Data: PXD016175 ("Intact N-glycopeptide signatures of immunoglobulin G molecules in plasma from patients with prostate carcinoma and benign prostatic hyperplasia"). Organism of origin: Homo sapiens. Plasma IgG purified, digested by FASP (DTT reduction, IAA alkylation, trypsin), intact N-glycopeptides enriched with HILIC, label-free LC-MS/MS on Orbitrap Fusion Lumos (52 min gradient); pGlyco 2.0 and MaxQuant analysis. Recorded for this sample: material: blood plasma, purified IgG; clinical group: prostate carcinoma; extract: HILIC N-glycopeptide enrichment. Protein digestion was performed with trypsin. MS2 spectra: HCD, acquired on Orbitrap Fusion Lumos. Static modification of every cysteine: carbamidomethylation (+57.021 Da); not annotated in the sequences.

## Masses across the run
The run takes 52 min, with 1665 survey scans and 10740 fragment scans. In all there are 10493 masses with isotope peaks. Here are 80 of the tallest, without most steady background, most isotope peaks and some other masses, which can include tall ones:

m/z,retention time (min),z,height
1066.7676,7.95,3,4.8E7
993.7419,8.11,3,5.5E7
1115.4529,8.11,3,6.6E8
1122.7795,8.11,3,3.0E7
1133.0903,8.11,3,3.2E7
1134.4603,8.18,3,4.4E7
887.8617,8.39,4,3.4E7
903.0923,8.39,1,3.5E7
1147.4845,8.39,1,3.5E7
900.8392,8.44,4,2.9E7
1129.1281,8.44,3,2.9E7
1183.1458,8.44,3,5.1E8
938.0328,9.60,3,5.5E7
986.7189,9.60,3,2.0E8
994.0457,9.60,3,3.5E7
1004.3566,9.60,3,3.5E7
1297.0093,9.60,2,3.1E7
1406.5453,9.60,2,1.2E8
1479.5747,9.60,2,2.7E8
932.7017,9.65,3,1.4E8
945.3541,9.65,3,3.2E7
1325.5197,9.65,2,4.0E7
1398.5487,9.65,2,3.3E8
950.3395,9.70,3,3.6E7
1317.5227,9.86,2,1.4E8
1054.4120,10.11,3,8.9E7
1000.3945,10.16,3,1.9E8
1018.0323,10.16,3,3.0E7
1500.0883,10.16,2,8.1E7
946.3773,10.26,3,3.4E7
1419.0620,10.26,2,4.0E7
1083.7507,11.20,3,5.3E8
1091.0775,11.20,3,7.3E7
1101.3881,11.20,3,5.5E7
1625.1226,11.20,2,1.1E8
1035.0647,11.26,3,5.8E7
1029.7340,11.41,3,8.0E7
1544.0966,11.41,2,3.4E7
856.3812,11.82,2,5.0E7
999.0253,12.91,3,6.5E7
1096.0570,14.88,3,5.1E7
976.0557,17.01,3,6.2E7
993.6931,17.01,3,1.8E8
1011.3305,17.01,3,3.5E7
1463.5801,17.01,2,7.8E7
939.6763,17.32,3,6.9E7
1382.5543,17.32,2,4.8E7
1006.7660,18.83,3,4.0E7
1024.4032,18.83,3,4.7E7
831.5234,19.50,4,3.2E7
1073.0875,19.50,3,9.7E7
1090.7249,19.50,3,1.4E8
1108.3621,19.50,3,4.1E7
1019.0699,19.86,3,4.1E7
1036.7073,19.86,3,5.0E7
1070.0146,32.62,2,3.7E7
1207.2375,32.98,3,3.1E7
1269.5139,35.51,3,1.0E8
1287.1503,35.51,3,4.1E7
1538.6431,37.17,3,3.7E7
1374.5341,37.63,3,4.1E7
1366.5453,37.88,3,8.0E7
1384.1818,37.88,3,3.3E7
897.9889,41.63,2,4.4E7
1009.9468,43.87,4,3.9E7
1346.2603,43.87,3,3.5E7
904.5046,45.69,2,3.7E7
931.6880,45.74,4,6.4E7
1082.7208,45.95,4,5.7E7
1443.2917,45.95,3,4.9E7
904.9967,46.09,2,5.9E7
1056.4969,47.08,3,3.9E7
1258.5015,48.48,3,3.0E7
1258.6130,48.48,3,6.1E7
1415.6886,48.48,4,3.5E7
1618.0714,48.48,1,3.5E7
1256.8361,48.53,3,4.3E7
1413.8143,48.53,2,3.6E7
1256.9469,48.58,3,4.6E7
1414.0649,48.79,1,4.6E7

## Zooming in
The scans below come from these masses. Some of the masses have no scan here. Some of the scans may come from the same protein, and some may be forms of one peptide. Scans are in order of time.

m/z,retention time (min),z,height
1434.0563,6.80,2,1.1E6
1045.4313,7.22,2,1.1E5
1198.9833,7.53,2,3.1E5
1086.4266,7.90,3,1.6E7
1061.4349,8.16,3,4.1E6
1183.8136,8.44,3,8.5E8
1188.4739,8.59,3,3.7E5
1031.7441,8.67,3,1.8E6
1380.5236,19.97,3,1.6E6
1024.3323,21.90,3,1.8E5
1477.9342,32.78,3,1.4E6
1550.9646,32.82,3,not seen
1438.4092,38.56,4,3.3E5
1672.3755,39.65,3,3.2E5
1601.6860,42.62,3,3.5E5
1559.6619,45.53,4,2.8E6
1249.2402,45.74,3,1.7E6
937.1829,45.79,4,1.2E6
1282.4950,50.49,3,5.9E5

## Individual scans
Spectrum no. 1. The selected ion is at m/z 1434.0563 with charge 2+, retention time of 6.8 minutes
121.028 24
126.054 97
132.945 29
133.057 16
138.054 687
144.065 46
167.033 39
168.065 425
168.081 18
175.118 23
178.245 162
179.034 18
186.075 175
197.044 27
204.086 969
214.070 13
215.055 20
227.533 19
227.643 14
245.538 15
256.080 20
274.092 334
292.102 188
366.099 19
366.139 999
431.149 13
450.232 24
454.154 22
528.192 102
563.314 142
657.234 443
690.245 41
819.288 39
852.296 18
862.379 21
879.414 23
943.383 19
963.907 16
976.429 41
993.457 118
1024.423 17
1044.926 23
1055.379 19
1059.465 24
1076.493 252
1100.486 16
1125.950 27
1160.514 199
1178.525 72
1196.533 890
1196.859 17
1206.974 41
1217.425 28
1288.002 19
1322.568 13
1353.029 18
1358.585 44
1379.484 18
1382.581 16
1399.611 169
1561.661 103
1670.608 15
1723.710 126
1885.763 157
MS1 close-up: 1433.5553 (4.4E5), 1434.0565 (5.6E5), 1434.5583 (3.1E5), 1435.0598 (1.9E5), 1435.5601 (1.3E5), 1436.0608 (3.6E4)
Identified fragments: 175.118 [y1], 450.232 [y4], 563.314 [y5], 879.414 [y8], 431.149 [b4], 862.379 [y8-NH3], 138.054 [oxonium HexNAc fragment], 144.065 [oxonium HexNAc fragment], 168.065 [oxonium HexNAc-2H2O], 186.075 [oxonium HexNAc-H2O], 204.086 [oxonium HexNAc], 274.092 [oxonium NeuAc-H2O], 292.102 [oxonium NeuAc], 366.139 [oxonium HexHexNAc], 528.192 [oxonium Hex2HexNAc], 657.234 [oxonium HexHexNAcNeuAc], 943.383 [Y5++], 993.457 [Y0], 1196.533 [Y1], 1399.611 [Y2], 1561.661 [Y3], 1723.710 [Y4], 1885.763 [Y5]
Best match: N[+1872.6505]NSDISSTR as its M+1 isotope (confidence 0.90)

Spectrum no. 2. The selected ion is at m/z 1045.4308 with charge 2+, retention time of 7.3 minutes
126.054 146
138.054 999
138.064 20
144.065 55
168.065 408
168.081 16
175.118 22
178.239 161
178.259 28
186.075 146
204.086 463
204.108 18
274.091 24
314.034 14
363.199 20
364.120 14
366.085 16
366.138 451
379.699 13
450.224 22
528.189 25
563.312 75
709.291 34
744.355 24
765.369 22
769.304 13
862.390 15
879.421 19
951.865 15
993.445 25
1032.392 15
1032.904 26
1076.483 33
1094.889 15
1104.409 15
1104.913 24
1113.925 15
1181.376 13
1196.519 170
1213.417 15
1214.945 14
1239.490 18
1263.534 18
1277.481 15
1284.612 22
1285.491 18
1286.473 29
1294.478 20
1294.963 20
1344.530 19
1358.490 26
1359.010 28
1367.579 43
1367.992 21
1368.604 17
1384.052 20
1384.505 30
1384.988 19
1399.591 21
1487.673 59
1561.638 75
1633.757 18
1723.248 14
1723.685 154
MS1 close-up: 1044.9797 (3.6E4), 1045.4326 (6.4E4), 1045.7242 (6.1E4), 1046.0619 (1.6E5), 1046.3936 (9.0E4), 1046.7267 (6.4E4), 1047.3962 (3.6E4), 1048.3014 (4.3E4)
Identified fragments: 175.118 [y1], 363.199 [y3], 450.224 [y4], 563.312 [y5], 765.369 [y7], 879.421 [y8], 862.390 [y8-NH3], 138.054 [oxonium HexNAc fragment], 144.065 [oxonium HexNAc fragment], 168.065 [oxonium HexNAc-2H2O], 186.075 [oxonium HexNAc-H2O], 204.086 [oxonium HexNAc], 366.138 [oxonium HexHexNAc], 528.189 [oxonium Hex2HexNAc], 993.445 [Y0], 1196.519 [Y1], 1399.591 [Y2]
Best match: N[+1095.3966]NSDISSTR as its M+1 isotope (confidence 0.90)

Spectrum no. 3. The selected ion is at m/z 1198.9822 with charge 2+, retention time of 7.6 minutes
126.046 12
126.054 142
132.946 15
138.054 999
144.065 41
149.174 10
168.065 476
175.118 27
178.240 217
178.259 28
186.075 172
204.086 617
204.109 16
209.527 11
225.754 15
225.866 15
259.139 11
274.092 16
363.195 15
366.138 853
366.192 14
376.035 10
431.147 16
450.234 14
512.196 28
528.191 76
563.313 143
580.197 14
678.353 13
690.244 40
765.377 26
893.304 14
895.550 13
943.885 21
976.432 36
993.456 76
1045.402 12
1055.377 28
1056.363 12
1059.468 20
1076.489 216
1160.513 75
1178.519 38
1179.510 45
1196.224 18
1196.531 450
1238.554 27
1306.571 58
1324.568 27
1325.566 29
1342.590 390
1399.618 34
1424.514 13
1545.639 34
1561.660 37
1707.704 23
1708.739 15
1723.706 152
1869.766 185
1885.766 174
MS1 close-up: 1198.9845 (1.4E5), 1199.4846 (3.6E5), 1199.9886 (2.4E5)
Identified fragments: 175.118 [y1], 363.195 [y3], 450.234 [y4], 563.313 [y5], 678.353 [y6], 765.377 [y7], 431.147 [b4], 259.139 [y2-NH3], 138.054 [oxonium HexNAc fragment], 144.065 [oxonium HexNAc fragment], 168.065 [oxonium HexNAc-2H2O], 186.075 [oxonium HexNAc-H2O], 204.086 [oxonium HexNAc], 366.138 [oxonium HexHexNAc], 512.196 [oxonium HexHexNAcFuc], 528.191 [oxonium Hex2HexNAc], 993.456 [Y0], 1196.531 [Y1], 1342.590 [Y1+Fuc], 1399.618 [Y2], 1561.660 [Y3], 1723.706 [Y4], 1885.766 [Y5]
Best match: N[+1403.5073]NSDISSTR (confidence 0.90)

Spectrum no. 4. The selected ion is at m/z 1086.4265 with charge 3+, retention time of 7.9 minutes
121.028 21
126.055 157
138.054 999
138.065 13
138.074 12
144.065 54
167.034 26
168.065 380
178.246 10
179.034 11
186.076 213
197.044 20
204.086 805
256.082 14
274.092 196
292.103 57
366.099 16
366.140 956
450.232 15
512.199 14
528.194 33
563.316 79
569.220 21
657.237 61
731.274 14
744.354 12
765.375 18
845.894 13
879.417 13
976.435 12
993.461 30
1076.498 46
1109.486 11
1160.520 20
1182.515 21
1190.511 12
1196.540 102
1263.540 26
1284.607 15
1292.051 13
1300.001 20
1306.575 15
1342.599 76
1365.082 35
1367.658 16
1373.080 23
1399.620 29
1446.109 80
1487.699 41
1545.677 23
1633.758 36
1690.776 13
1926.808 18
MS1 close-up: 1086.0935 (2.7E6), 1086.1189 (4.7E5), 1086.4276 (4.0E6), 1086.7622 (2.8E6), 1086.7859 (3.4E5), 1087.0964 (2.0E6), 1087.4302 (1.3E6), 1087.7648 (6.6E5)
Identified fragments: 450.232 [y4], 563.316 [y5], 765.375 [y7], 879.417 [y8], 138.054 [oxonium HexNAc fragment], 144.065 [oxonium HexNAc fragment], 168.065 [oxonium HexNAc-2H2O], 186.076 [oxonium HexNAc-H2O], 204.086 [oxonium HexNAc], 274.092 [oxonium NeuAc-H2O], 292.103 [oxonium NeuAc], 366.140 [oxonium HexHexNAc], 512.199 [oxonium HexHexNAcFuc], 528.194 [oxonium Hex2HexNAc], 657.237 [oxonium HexHexNAcNeuAc], 993.461 [Y0], 1196.540 [Y1], 1342.599 [Y1+Fuc], 1399.620 [Y2], 1545.677 [Y2+Fuc]
Best match: N[+2262.8143]NSDISSTR as its M+1 isotope (confidence 0.90)

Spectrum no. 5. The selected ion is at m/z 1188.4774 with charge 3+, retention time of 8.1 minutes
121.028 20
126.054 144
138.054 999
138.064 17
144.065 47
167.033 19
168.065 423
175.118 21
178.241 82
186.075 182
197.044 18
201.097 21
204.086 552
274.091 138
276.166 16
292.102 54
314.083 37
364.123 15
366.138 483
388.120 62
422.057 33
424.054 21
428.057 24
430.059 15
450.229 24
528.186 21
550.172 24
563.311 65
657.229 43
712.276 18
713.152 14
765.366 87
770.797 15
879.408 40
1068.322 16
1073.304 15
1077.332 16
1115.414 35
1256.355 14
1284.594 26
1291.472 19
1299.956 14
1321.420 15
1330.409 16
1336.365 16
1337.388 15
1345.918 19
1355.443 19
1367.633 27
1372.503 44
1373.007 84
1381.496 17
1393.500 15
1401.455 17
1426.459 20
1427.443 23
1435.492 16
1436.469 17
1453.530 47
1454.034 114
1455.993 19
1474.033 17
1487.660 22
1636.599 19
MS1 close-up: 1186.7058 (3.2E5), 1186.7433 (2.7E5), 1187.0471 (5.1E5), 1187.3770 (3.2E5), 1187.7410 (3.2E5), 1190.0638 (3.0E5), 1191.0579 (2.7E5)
Identified fragments: no assignments
Best match: no confident match

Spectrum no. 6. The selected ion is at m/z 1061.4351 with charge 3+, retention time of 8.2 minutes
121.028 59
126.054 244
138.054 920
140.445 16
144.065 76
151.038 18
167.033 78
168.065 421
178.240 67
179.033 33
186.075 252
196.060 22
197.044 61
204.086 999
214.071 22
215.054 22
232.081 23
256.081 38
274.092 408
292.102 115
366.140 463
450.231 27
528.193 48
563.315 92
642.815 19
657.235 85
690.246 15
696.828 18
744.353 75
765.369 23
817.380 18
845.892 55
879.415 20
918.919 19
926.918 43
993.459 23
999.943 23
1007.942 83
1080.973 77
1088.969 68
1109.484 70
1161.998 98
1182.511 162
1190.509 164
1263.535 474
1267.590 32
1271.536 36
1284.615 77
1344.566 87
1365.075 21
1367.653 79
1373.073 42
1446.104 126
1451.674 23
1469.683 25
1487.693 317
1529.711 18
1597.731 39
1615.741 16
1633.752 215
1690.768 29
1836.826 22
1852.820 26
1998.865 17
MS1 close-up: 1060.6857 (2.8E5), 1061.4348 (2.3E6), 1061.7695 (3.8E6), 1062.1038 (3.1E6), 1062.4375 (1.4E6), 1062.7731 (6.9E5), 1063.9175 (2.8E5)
Identified fragments: 450.231 [y4], 563.315 [y5], 765.369 [y7], 879.415 [y8], 993.459 [y9], 817.380 [b7-H2O], 138.054 [oxonium HexNAc fragment], 144.065 [oxonium HexNAc fragment], 168.065 [oxonium HexNAc-2H2O], 186.075 [oxonium HexNAc-H2O], 204.086 [oxonium HexNAc], 274.092 [oxonium NeuAc-H2O], 292.102 [oxonium NeuAc], 366.140 [oxonium HexHexNAc], 528.193 [oxonium Hex2HexNAc], 642.815 [Y0++], 657.235 [oxonium HexHexNAcNeuAc], 744.353 [Y1++], 845.892 [Y2++], 918.919 [Y2+Fuc++], 926.918 [Y3++], 1007.942 [Y4++], 1088.969 [Y5++], 1284.615 [Y0], 1487.693 [Y1], 1633.752 [Y1+Fuc], 1690.768 [Y2], 1836.826 [Y2+Fuc], 1852.820 [Y3]
Best match: YKN[+1897.6821]NSDISSTR (confidence 0.90)

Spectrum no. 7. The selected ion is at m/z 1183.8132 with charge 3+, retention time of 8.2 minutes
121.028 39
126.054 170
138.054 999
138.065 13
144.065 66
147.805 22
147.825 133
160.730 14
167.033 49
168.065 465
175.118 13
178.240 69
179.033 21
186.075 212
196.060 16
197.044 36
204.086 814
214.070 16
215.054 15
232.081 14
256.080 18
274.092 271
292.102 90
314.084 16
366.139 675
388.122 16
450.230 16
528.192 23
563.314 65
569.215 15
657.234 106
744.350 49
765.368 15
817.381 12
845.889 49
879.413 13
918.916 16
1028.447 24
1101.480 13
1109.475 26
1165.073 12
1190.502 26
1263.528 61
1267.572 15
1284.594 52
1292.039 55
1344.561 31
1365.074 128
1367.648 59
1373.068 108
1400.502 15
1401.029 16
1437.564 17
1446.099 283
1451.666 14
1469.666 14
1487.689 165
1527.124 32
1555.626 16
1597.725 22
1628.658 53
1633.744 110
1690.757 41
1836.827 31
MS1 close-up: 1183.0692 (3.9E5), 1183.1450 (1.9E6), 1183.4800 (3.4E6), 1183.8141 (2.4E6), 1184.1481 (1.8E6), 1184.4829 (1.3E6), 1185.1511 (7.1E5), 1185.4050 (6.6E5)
Identified fragments: 175.118 [y1], 450.230 [y4], 563.314 [y5], 765.368 [y7], 879.413 [y8], 817.381 [b7-H2O], 138.054 [oxonium HexNAc fragment], 144.065 [oxonium HexNAc fragment], 168.065 [oxonium HexNAc-2H2O], 186.075 [oxonium HexNAc-H2O], 204.086 [oxonium HexNAc], 274.092 [oxonium NeuAc-H2O], 292.102 [oxonium NeuAc], 366.139 [oxonium HexHexNAc], 528.192 [oxonium Hex2HexNAc], 657.234 [oxonium HexHexNAcNeuAc], 744.350 [Y1++], 845.889 [Y2++], 918.916 [Y2+Fuc++], 1487.689 [Y1], 1633.744 [Y1+Fuc], 1690.757 [Y2], 1836.827 [Y2+Fuc]
Best match: YKN[+2262.8143]NSDISSTR as its M+2 isotope (confidence 0.90)

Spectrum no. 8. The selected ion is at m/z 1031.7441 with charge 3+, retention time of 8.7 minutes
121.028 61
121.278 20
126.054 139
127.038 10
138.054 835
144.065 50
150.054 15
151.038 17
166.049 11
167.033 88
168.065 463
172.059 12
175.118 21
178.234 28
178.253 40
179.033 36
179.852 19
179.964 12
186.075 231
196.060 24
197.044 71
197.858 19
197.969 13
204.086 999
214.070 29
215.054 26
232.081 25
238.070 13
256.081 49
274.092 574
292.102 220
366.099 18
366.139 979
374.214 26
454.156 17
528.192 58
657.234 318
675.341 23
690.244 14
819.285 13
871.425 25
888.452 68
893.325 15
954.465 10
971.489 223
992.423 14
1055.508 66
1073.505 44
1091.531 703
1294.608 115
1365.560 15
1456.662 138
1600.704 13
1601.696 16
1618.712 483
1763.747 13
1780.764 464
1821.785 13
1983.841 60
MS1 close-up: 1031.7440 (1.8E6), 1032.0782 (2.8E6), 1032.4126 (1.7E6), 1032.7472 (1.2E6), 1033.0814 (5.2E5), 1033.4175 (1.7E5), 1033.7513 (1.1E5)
Identified fragments: 175.118 [y1], 374.214 [y3], 675.341 [y6], 138.054 [oxonium HexNAc fragment], 144.065 [oxonium HexNAc fragment], 168.065 [oxonium HexNAc-2H2O], 186.075 [oxonium HexNAc-H2O], 204.086 [oxonium HexNAc], 274.092 [oxonium NeuAc-H2O], 292.102 [oxonium NeuAc], 366.139 [oxonium HexHexNAc], 528.192 [oxonium Hex2HexNAc], 657.234 [oxonium HexHexNAcNeuAc], 888.452 [Y0], 1091.531 [Y1], 1294.608 [Y2], 1456.662 [Y3], 1618.712 [Y4], 1780.764 [Y5]
Best match: N[+2204.7724]VTAEQAR (confidence 0.90)

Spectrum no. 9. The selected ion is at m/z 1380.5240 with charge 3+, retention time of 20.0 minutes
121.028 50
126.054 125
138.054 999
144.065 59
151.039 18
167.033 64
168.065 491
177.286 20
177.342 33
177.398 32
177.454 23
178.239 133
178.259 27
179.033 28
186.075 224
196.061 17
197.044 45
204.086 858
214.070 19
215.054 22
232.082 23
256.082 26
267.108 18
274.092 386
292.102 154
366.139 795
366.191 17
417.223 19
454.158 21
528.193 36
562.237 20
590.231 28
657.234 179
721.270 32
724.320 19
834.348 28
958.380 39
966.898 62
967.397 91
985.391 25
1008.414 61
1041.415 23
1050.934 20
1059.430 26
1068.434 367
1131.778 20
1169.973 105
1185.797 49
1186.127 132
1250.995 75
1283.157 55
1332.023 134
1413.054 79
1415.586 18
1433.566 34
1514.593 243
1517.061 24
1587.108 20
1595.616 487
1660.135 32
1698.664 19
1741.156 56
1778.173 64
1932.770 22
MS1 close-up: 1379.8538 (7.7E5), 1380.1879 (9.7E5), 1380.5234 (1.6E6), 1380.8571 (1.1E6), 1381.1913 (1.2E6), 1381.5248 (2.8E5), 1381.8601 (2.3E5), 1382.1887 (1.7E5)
Identified fragments: 417.223 [y4], 724.320 [y6], 985.391 [y8], 267.108 [b2], 590.231 [b5], 721.270 [b6], 834.348 [b7], 967.397 [y8-H2O], 562.237 [a5], 138.054 [oxonium HexNAc fragment], 144.065 [oxonium HexNAc fragment], 168.065 [oxonium HexNAc-2H2O], 186.075 [oxonium HexNAc-H2O], 204.086 [oxonium HexNAc], 274.092 [oxonium NeuAc-H2O], 292.102 [oxonium NeuAc], 366.139 [oxonium HexHexNAc], 528.193 [oxonium Hex2HexNAc], 657.234 [oxonium HexHexNAcNeuAc], 966.898 [Y0++], 1068.434 [Y1++], 1169.973 [Y2++], 1250.995 [Y3++], 1332.023 [Y4++], 1413.054 [Y5++], 1932.770 [Y0]
Best match: HEEGHMLN[+2204.7724]CTCFGQGR as its M+2 isotope (confidence 0.90)

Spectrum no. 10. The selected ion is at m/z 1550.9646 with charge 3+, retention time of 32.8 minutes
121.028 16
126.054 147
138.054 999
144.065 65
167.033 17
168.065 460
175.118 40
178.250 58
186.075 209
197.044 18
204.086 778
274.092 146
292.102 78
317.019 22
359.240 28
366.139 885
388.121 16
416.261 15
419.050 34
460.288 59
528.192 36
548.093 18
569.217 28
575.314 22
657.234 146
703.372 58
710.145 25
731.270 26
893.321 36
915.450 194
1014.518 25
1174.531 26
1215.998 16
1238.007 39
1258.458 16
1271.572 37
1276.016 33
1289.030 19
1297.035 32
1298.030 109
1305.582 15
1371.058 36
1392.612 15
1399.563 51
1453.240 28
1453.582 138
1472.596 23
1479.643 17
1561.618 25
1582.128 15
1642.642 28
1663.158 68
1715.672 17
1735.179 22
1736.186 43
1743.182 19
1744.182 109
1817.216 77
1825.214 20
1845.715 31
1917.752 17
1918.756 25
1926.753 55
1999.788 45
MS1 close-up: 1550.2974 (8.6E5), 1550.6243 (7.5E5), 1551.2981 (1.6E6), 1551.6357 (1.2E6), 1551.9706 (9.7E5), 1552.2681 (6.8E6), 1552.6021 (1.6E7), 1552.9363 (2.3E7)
Identified fragments: no assignments
Best match: not identified

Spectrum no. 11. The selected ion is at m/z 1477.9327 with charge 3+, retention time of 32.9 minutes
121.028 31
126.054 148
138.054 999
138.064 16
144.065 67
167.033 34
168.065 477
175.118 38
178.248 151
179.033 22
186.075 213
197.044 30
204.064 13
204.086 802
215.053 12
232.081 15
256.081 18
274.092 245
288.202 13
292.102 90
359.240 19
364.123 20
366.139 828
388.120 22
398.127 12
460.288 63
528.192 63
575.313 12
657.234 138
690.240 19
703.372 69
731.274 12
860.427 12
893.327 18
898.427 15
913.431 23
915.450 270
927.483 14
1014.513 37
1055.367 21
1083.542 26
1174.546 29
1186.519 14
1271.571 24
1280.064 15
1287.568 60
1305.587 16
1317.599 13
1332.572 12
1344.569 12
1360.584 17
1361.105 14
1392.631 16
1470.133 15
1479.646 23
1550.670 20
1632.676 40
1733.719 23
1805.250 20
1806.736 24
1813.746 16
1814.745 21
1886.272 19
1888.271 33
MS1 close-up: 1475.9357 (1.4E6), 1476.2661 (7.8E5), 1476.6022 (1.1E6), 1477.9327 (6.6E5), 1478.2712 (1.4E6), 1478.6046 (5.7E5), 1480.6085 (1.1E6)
Identified fragments: no assignments
Best match: no peptide assigned

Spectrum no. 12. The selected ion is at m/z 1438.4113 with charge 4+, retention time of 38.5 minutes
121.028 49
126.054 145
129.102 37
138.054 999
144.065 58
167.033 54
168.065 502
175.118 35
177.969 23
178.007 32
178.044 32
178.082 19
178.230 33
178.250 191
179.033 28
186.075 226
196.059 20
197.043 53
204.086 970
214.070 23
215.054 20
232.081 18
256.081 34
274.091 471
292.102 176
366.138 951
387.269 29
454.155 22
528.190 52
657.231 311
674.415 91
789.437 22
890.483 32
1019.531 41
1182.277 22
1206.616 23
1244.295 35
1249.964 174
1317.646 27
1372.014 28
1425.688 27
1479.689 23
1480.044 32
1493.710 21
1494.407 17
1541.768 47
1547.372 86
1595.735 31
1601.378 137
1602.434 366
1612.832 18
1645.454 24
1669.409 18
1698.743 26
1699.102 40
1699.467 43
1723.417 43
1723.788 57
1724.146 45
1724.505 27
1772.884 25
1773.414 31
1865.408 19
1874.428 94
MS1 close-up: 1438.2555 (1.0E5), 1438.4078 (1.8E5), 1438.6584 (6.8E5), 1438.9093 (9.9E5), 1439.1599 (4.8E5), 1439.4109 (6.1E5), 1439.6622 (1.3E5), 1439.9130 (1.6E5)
Identified fragments: 175.118 [y1], 387.269 [y3], 674.415 [y6], 789.437 [y7], 890.483 [y8], 1019.531 [y9], 1612.832 [b15], 138.054 [oxonium HexNAc fragment], 144.065 [oxonium HexNAc fragment], 168.065 [oxonium HexNAc-2H2O], 186.075 [oxonium HexNAc-H2O], 204.086 [oxonium HexNAc], 274.091 [oxonium NeuAc-H2O], 292.102 [oxonium NeuAc], 366.138 [oxonium HexHexNAc], 528.190 [oxonium Hex2HexNAc], 657.231 [oxonium HexHexNAcNeuAc], 1182.277 [Y0+++], 1249.964 [Y1+++], 1425.688 [Y4+++]
Best match: ESKPLTAQQTTKLDAPTNLQFVN[+2204.7724]ETDSTVLVR as its M+1 isotope (confidence 0.90)

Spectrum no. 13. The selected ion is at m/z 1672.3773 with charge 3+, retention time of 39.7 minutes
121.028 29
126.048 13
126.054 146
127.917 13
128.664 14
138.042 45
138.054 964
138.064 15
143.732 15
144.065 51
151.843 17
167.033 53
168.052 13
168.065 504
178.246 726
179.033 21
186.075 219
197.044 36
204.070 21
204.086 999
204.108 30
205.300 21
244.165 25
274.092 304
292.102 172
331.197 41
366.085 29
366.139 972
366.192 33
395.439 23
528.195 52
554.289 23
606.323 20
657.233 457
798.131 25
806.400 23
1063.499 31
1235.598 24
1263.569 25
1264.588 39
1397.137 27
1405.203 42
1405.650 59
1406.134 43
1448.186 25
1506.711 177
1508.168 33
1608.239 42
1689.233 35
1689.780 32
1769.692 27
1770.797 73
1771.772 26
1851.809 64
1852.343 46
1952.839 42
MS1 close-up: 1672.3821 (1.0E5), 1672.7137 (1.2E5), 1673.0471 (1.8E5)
Identified fragments: 244.165 [y2], 331.197 [y3], 606.323 [y5], 806.400 [y7], 1063.499 [y9], 1263.569 [y11], 554.289 [b5], 138.054 [oxonium HexNAc fragment], 144.065 [oxonium HexNAc fragment], 168.065 [oxonium HexNAc-2H2O], 186.075 [oxonium HexNAc-H2O], 204.086 [oxonium HexNAc], 274.092 [oxonium NeuAc-H2O], 292.102 [oxonium NeuAc], 366.139 [oxonium HexHexNAc], 528.195 [oxonium Hex2HexNAc], 657.233 [oxonium HexHexNAcNeuAc], 1506.711 [Y1++], 1608.239 [Y2++]
Best match: LPTQN[+2204.7724]ITFQTESSVAEQEAEFQSPK as its M+1 isotope (confidence 0.90)

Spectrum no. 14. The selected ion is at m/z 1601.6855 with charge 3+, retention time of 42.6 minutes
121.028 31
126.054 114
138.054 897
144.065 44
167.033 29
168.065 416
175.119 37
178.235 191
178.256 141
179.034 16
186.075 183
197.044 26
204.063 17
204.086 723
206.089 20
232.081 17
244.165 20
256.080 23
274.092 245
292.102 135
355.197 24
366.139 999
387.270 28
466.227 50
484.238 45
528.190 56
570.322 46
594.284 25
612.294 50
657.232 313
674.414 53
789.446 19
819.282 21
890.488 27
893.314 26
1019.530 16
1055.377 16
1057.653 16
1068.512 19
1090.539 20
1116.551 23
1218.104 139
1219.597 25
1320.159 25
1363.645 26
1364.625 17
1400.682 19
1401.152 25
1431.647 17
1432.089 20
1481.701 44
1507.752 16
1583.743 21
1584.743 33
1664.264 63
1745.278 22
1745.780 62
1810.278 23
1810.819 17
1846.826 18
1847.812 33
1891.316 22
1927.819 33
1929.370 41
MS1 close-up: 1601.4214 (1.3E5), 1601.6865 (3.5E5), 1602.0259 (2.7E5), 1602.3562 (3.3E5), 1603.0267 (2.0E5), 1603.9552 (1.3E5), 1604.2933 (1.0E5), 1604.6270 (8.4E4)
Identified fragments: 175.119 [y1], 387.270 [y3], 674.414 [y6], 789.446 [y7], 890.488 [y8], 1019.530 [y9], 1507.752 [y13], 612.294 [b6], 1116.551 [y10-NH3], 594.284 [b6-H2O], 138.054 [oxonium HexNAc fragment], 144.065 [oxonium HexNAc fragment], 168.065 [oxonium HexNAc-2H2O], 186.075 [oxonium HexNAc-H2O], 204.086 [oxonium HexNAc], 274.092 [oxonium NeuAc-H2O], 292.102 [oxonium NeuAc], 366.139 [oxonium HexHexNAc], 528.190 [oxonium Hex2HexNAc], 657.232 [oxonium HexHexNAcNeuAc], 1218.104 [Y1++], 1400.682 [Y3++], 1481.701 [Y4++]
Best match: LDAPTNLQFVN[+2569.9046]ETDSTVLVR as its M+1 isotope (confidence 0.90)

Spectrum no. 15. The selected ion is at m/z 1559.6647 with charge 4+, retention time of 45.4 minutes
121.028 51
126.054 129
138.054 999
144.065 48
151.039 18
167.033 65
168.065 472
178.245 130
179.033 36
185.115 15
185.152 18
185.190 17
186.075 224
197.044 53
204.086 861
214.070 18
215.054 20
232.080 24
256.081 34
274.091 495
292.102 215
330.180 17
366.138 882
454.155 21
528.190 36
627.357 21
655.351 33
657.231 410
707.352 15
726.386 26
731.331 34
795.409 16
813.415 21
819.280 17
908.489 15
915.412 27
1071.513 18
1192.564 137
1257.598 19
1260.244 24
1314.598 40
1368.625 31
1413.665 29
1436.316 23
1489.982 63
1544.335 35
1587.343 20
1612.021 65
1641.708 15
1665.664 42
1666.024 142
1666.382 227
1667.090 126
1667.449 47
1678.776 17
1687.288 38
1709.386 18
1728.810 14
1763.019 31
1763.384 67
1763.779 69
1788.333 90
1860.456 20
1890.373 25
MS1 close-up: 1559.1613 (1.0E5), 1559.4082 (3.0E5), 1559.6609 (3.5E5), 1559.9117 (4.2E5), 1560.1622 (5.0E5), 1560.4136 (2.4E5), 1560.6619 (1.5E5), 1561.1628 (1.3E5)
Identified fragments: 731.331 [y6], 915.412 [y8], 1071.513 [y9], 1257.598 [y10], 707.352 [y12++], 655.351 [b6], 726.386 [b7], 813.415 [b8], 330.180 [b3-H2O], 795.409 [b8-H2O], 908.489 [b9-H2O], 627.357 [a6], 138.054 [oxonium HexNAc fragment], 144.065 [oxonium HexNAc fragment], 168.065 [oxonium HexNAc-2H2O], 186.075 [oxonium HexNAc-H2O], 204.086 [oxonium HexNAc], 274.091 [oxonium NeuAc-H2O], 292.102 [oxonium NeuAc], 366.138 [oxonium HexHexNAc], 528.190 [oxonium Hex2HexNAc], 657.231 [oxonium HexHexNAcNeuAc], 1192.564 [Y1+++], 1260.244 [Y2+++], 1788.333 [Y1++]
Best match: FSLLGHASISCTVEN[+2861.0001]ETIGVWRPSPPTCEK as its M+2 isotope (confidence 0.90)

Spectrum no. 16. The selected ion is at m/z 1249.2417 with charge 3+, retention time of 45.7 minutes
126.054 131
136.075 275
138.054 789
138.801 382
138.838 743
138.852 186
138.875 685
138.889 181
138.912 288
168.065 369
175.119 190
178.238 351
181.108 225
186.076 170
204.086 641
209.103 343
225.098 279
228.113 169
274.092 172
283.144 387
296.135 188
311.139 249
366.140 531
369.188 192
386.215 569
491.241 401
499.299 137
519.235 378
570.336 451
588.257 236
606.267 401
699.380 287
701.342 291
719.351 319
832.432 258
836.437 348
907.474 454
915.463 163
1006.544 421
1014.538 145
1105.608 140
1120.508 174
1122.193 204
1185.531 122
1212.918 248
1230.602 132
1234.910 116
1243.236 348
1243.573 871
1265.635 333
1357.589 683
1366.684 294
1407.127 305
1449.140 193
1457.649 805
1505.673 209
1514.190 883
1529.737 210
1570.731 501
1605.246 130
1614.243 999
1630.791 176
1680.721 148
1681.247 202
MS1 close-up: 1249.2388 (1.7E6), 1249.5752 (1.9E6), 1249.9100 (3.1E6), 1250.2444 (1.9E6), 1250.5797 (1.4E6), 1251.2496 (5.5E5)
Identified fragments: 175.119 [y1], 386.215 [y3], 499.299 [y4], 570.336 [y5], 699.380 [y6], 836.437 [y7], 907.474 [y8], 1006.544 [y9], 1105.608 [y10], 1265.635 [y11], 1366.684 [y12], 1630.791 [y14], 1357.589 [y23++], 1407.127 [y24++], 1457.649 [y25++], 1514.190 [y26++], 1570.731 [y27++], 1614.243 [y28++], 1122.193 [y29+++], 311.139 [b2], 519.235 [b4], 606.267 [b5], 719.351 [b6], 832.432 [b7], 369.188 [y3-NH3], 1449.140 [y25-NH3++], 1505.673 [y26-NH3++], 1605.246 [y28-H2O++], 588.257 [b5-H2O], 701.342 [b6-H2O], 915.463 [b8-H2O], 1014.538 [b9-H2O], 283.144 [a2], 491.241 [a4], 1243.236 [parent-H2O+++], 1243.573 [parent-NH3+++], 181.108 [internal AH-CO], 209.103 [internal AH], 225.098 [internal HS], 296.135 [internal AHS], 136.075 [immonium Y]
Best match: YFAHSILTVSEEEWNTGETYTCVVAHEALPNR with a sodium ion in place of a proton (+21.982 Da); the site is not settled (confidence 0.90)

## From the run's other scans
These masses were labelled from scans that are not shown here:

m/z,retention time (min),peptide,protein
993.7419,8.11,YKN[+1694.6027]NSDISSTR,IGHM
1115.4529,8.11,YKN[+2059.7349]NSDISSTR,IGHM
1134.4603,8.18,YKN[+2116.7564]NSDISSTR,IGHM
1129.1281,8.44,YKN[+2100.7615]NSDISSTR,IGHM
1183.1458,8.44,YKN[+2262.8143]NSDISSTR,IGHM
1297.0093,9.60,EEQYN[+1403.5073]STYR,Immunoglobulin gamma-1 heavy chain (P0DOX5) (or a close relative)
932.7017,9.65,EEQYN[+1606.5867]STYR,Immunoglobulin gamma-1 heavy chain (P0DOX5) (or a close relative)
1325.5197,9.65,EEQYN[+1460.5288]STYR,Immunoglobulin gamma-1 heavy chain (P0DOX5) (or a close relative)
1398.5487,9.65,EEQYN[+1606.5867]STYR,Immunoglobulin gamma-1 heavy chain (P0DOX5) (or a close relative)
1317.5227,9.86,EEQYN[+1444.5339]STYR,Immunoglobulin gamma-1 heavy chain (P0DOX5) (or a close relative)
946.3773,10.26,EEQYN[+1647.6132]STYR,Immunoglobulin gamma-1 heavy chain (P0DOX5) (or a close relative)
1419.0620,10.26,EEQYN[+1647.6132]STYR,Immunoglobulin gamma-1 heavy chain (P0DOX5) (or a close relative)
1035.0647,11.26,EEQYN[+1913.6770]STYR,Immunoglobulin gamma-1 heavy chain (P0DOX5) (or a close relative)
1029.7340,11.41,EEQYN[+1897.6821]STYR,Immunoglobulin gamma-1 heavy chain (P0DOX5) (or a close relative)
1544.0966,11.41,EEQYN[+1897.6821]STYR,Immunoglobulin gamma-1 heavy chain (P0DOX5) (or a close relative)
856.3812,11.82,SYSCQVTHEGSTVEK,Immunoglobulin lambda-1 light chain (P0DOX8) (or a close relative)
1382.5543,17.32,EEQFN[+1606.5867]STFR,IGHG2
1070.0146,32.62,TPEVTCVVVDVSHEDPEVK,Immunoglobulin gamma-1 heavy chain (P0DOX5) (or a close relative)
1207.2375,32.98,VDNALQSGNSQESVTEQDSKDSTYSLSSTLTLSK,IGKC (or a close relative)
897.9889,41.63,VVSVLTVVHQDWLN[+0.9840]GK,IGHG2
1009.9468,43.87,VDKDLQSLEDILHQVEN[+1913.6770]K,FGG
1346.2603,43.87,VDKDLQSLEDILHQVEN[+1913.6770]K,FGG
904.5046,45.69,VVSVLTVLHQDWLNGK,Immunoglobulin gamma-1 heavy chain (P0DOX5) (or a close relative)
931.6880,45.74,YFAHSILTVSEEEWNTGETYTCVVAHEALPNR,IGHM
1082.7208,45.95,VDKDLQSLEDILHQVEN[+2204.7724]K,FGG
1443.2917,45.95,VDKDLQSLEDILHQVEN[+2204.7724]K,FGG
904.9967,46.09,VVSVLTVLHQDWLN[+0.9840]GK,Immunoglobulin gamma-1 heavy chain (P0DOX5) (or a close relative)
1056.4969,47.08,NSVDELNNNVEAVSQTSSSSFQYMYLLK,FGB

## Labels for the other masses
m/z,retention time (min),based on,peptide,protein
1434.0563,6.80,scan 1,N[+1872.6505]NSDISSTR as its M+1 isotope,IGHM
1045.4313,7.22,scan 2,N[+1095.3966]NSDISSTR as its M+1 isotope,IGHM
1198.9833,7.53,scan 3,N[+1403.5073]NSDISSTR,IGHM
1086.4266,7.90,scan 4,N[+2262.8143]NSDISSTR as its M+1 isotope,IGHM
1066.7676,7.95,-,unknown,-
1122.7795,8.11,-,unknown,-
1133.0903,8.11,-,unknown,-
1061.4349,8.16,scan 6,YKN[+1897.6821]NSDISSTR,IGHM
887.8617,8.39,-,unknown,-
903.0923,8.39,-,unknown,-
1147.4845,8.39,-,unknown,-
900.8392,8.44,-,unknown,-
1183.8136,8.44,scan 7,YKN[+2262.8143]NSDISSTR as its M+2 isotope,IGHM
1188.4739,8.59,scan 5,unknown,-
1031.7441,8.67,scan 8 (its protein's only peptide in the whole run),N[+2204.7724]VTAEQAR,F12 (rests on one peptide)
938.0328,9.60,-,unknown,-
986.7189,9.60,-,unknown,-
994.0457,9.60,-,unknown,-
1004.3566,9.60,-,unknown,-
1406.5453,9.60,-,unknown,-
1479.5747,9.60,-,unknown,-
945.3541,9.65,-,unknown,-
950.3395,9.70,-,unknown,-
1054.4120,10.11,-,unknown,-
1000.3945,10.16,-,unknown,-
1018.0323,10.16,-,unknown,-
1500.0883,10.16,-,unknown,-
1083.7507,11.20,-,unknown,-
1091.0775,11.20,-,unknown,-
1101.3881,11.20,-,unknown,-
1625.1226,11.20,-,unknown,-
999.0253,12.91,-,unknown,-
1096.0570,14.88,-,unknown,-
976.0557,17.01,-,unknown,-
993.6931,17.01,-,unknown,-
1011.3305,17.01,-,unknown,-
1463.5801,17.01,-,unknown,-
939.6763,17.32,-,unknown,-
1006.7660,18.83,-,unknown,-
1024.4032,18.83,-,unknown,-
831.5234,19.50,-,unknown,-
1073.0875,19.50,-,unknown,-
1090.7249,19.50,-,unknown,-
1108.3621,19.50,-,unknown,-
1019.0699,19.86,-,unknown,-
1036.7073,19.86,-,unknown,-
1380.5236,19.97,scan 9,HEEGHMLN[+2204.7724]CTCFGQGR as its M+2 isotope,FN1
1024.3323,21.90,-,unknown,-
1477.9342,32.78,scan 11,unknown,-
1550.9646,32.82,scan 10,unknown,-
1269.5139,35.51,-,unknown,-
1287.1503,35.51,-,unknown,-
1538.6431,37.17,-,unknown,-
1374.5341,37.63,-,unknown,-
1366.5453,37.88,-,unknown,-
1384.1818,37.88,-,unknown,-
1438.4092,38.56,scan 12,ESKPLTAQQTTKLDAPTNLQFVN[+2204.7724]ETDSTVLVR as its M+1 isotope,FN1
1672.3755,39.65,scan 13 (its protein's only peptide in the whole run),LPTQN[+2204.7724]ITFQTESSVAEQEAEFQSPK as its M+1 isotope,ITIH4 (rests on one peptide)
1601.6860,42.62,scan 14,LDAPTNLQFVN[+2569.9046]ETDSTVLVR as its M+1 isotope,FN1
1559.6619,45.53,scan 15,FSLLGHASISCTVEN[+2861.0001]ETIGVWRPSPPTCEK as its M+2 isotope,C4BPA
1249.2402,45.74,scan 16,YFAHSILTVSEEEWNTGETYTCVVAHEALPNR with a sodium ion in place of a proton (+21.982 Da); the site is not settled,IGHM
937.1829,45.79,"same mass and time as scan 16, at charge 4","YFAHSILTVSEEEWNTGETYTCVVAHEALPNR, carrying a sodium ion in place of a proton (+21.982 Da) at an undetermined site",IGHM
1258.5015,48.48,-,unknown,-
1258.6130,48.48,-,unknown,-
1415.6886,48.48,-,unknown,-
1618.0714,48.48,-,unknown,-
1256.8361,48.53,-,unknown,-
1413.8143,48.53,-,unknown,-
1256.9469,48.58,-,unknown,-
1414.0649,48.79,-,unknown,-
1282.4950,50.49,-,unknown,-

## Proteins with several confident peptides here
- Scans 1, 2, 3, 4, 6, 7 and 16: 3 peptides of Immunoglobulin heavy constant mu (IGHM, P01871). These scans cover residues 44-54 and 392-423 of its 474 residues.
- Scans 9, 12 and 14: 3 peptides of Fibronectin (FN1, P02751). These scans cover residues 535-550 and 985-1016 of its 2477 residues.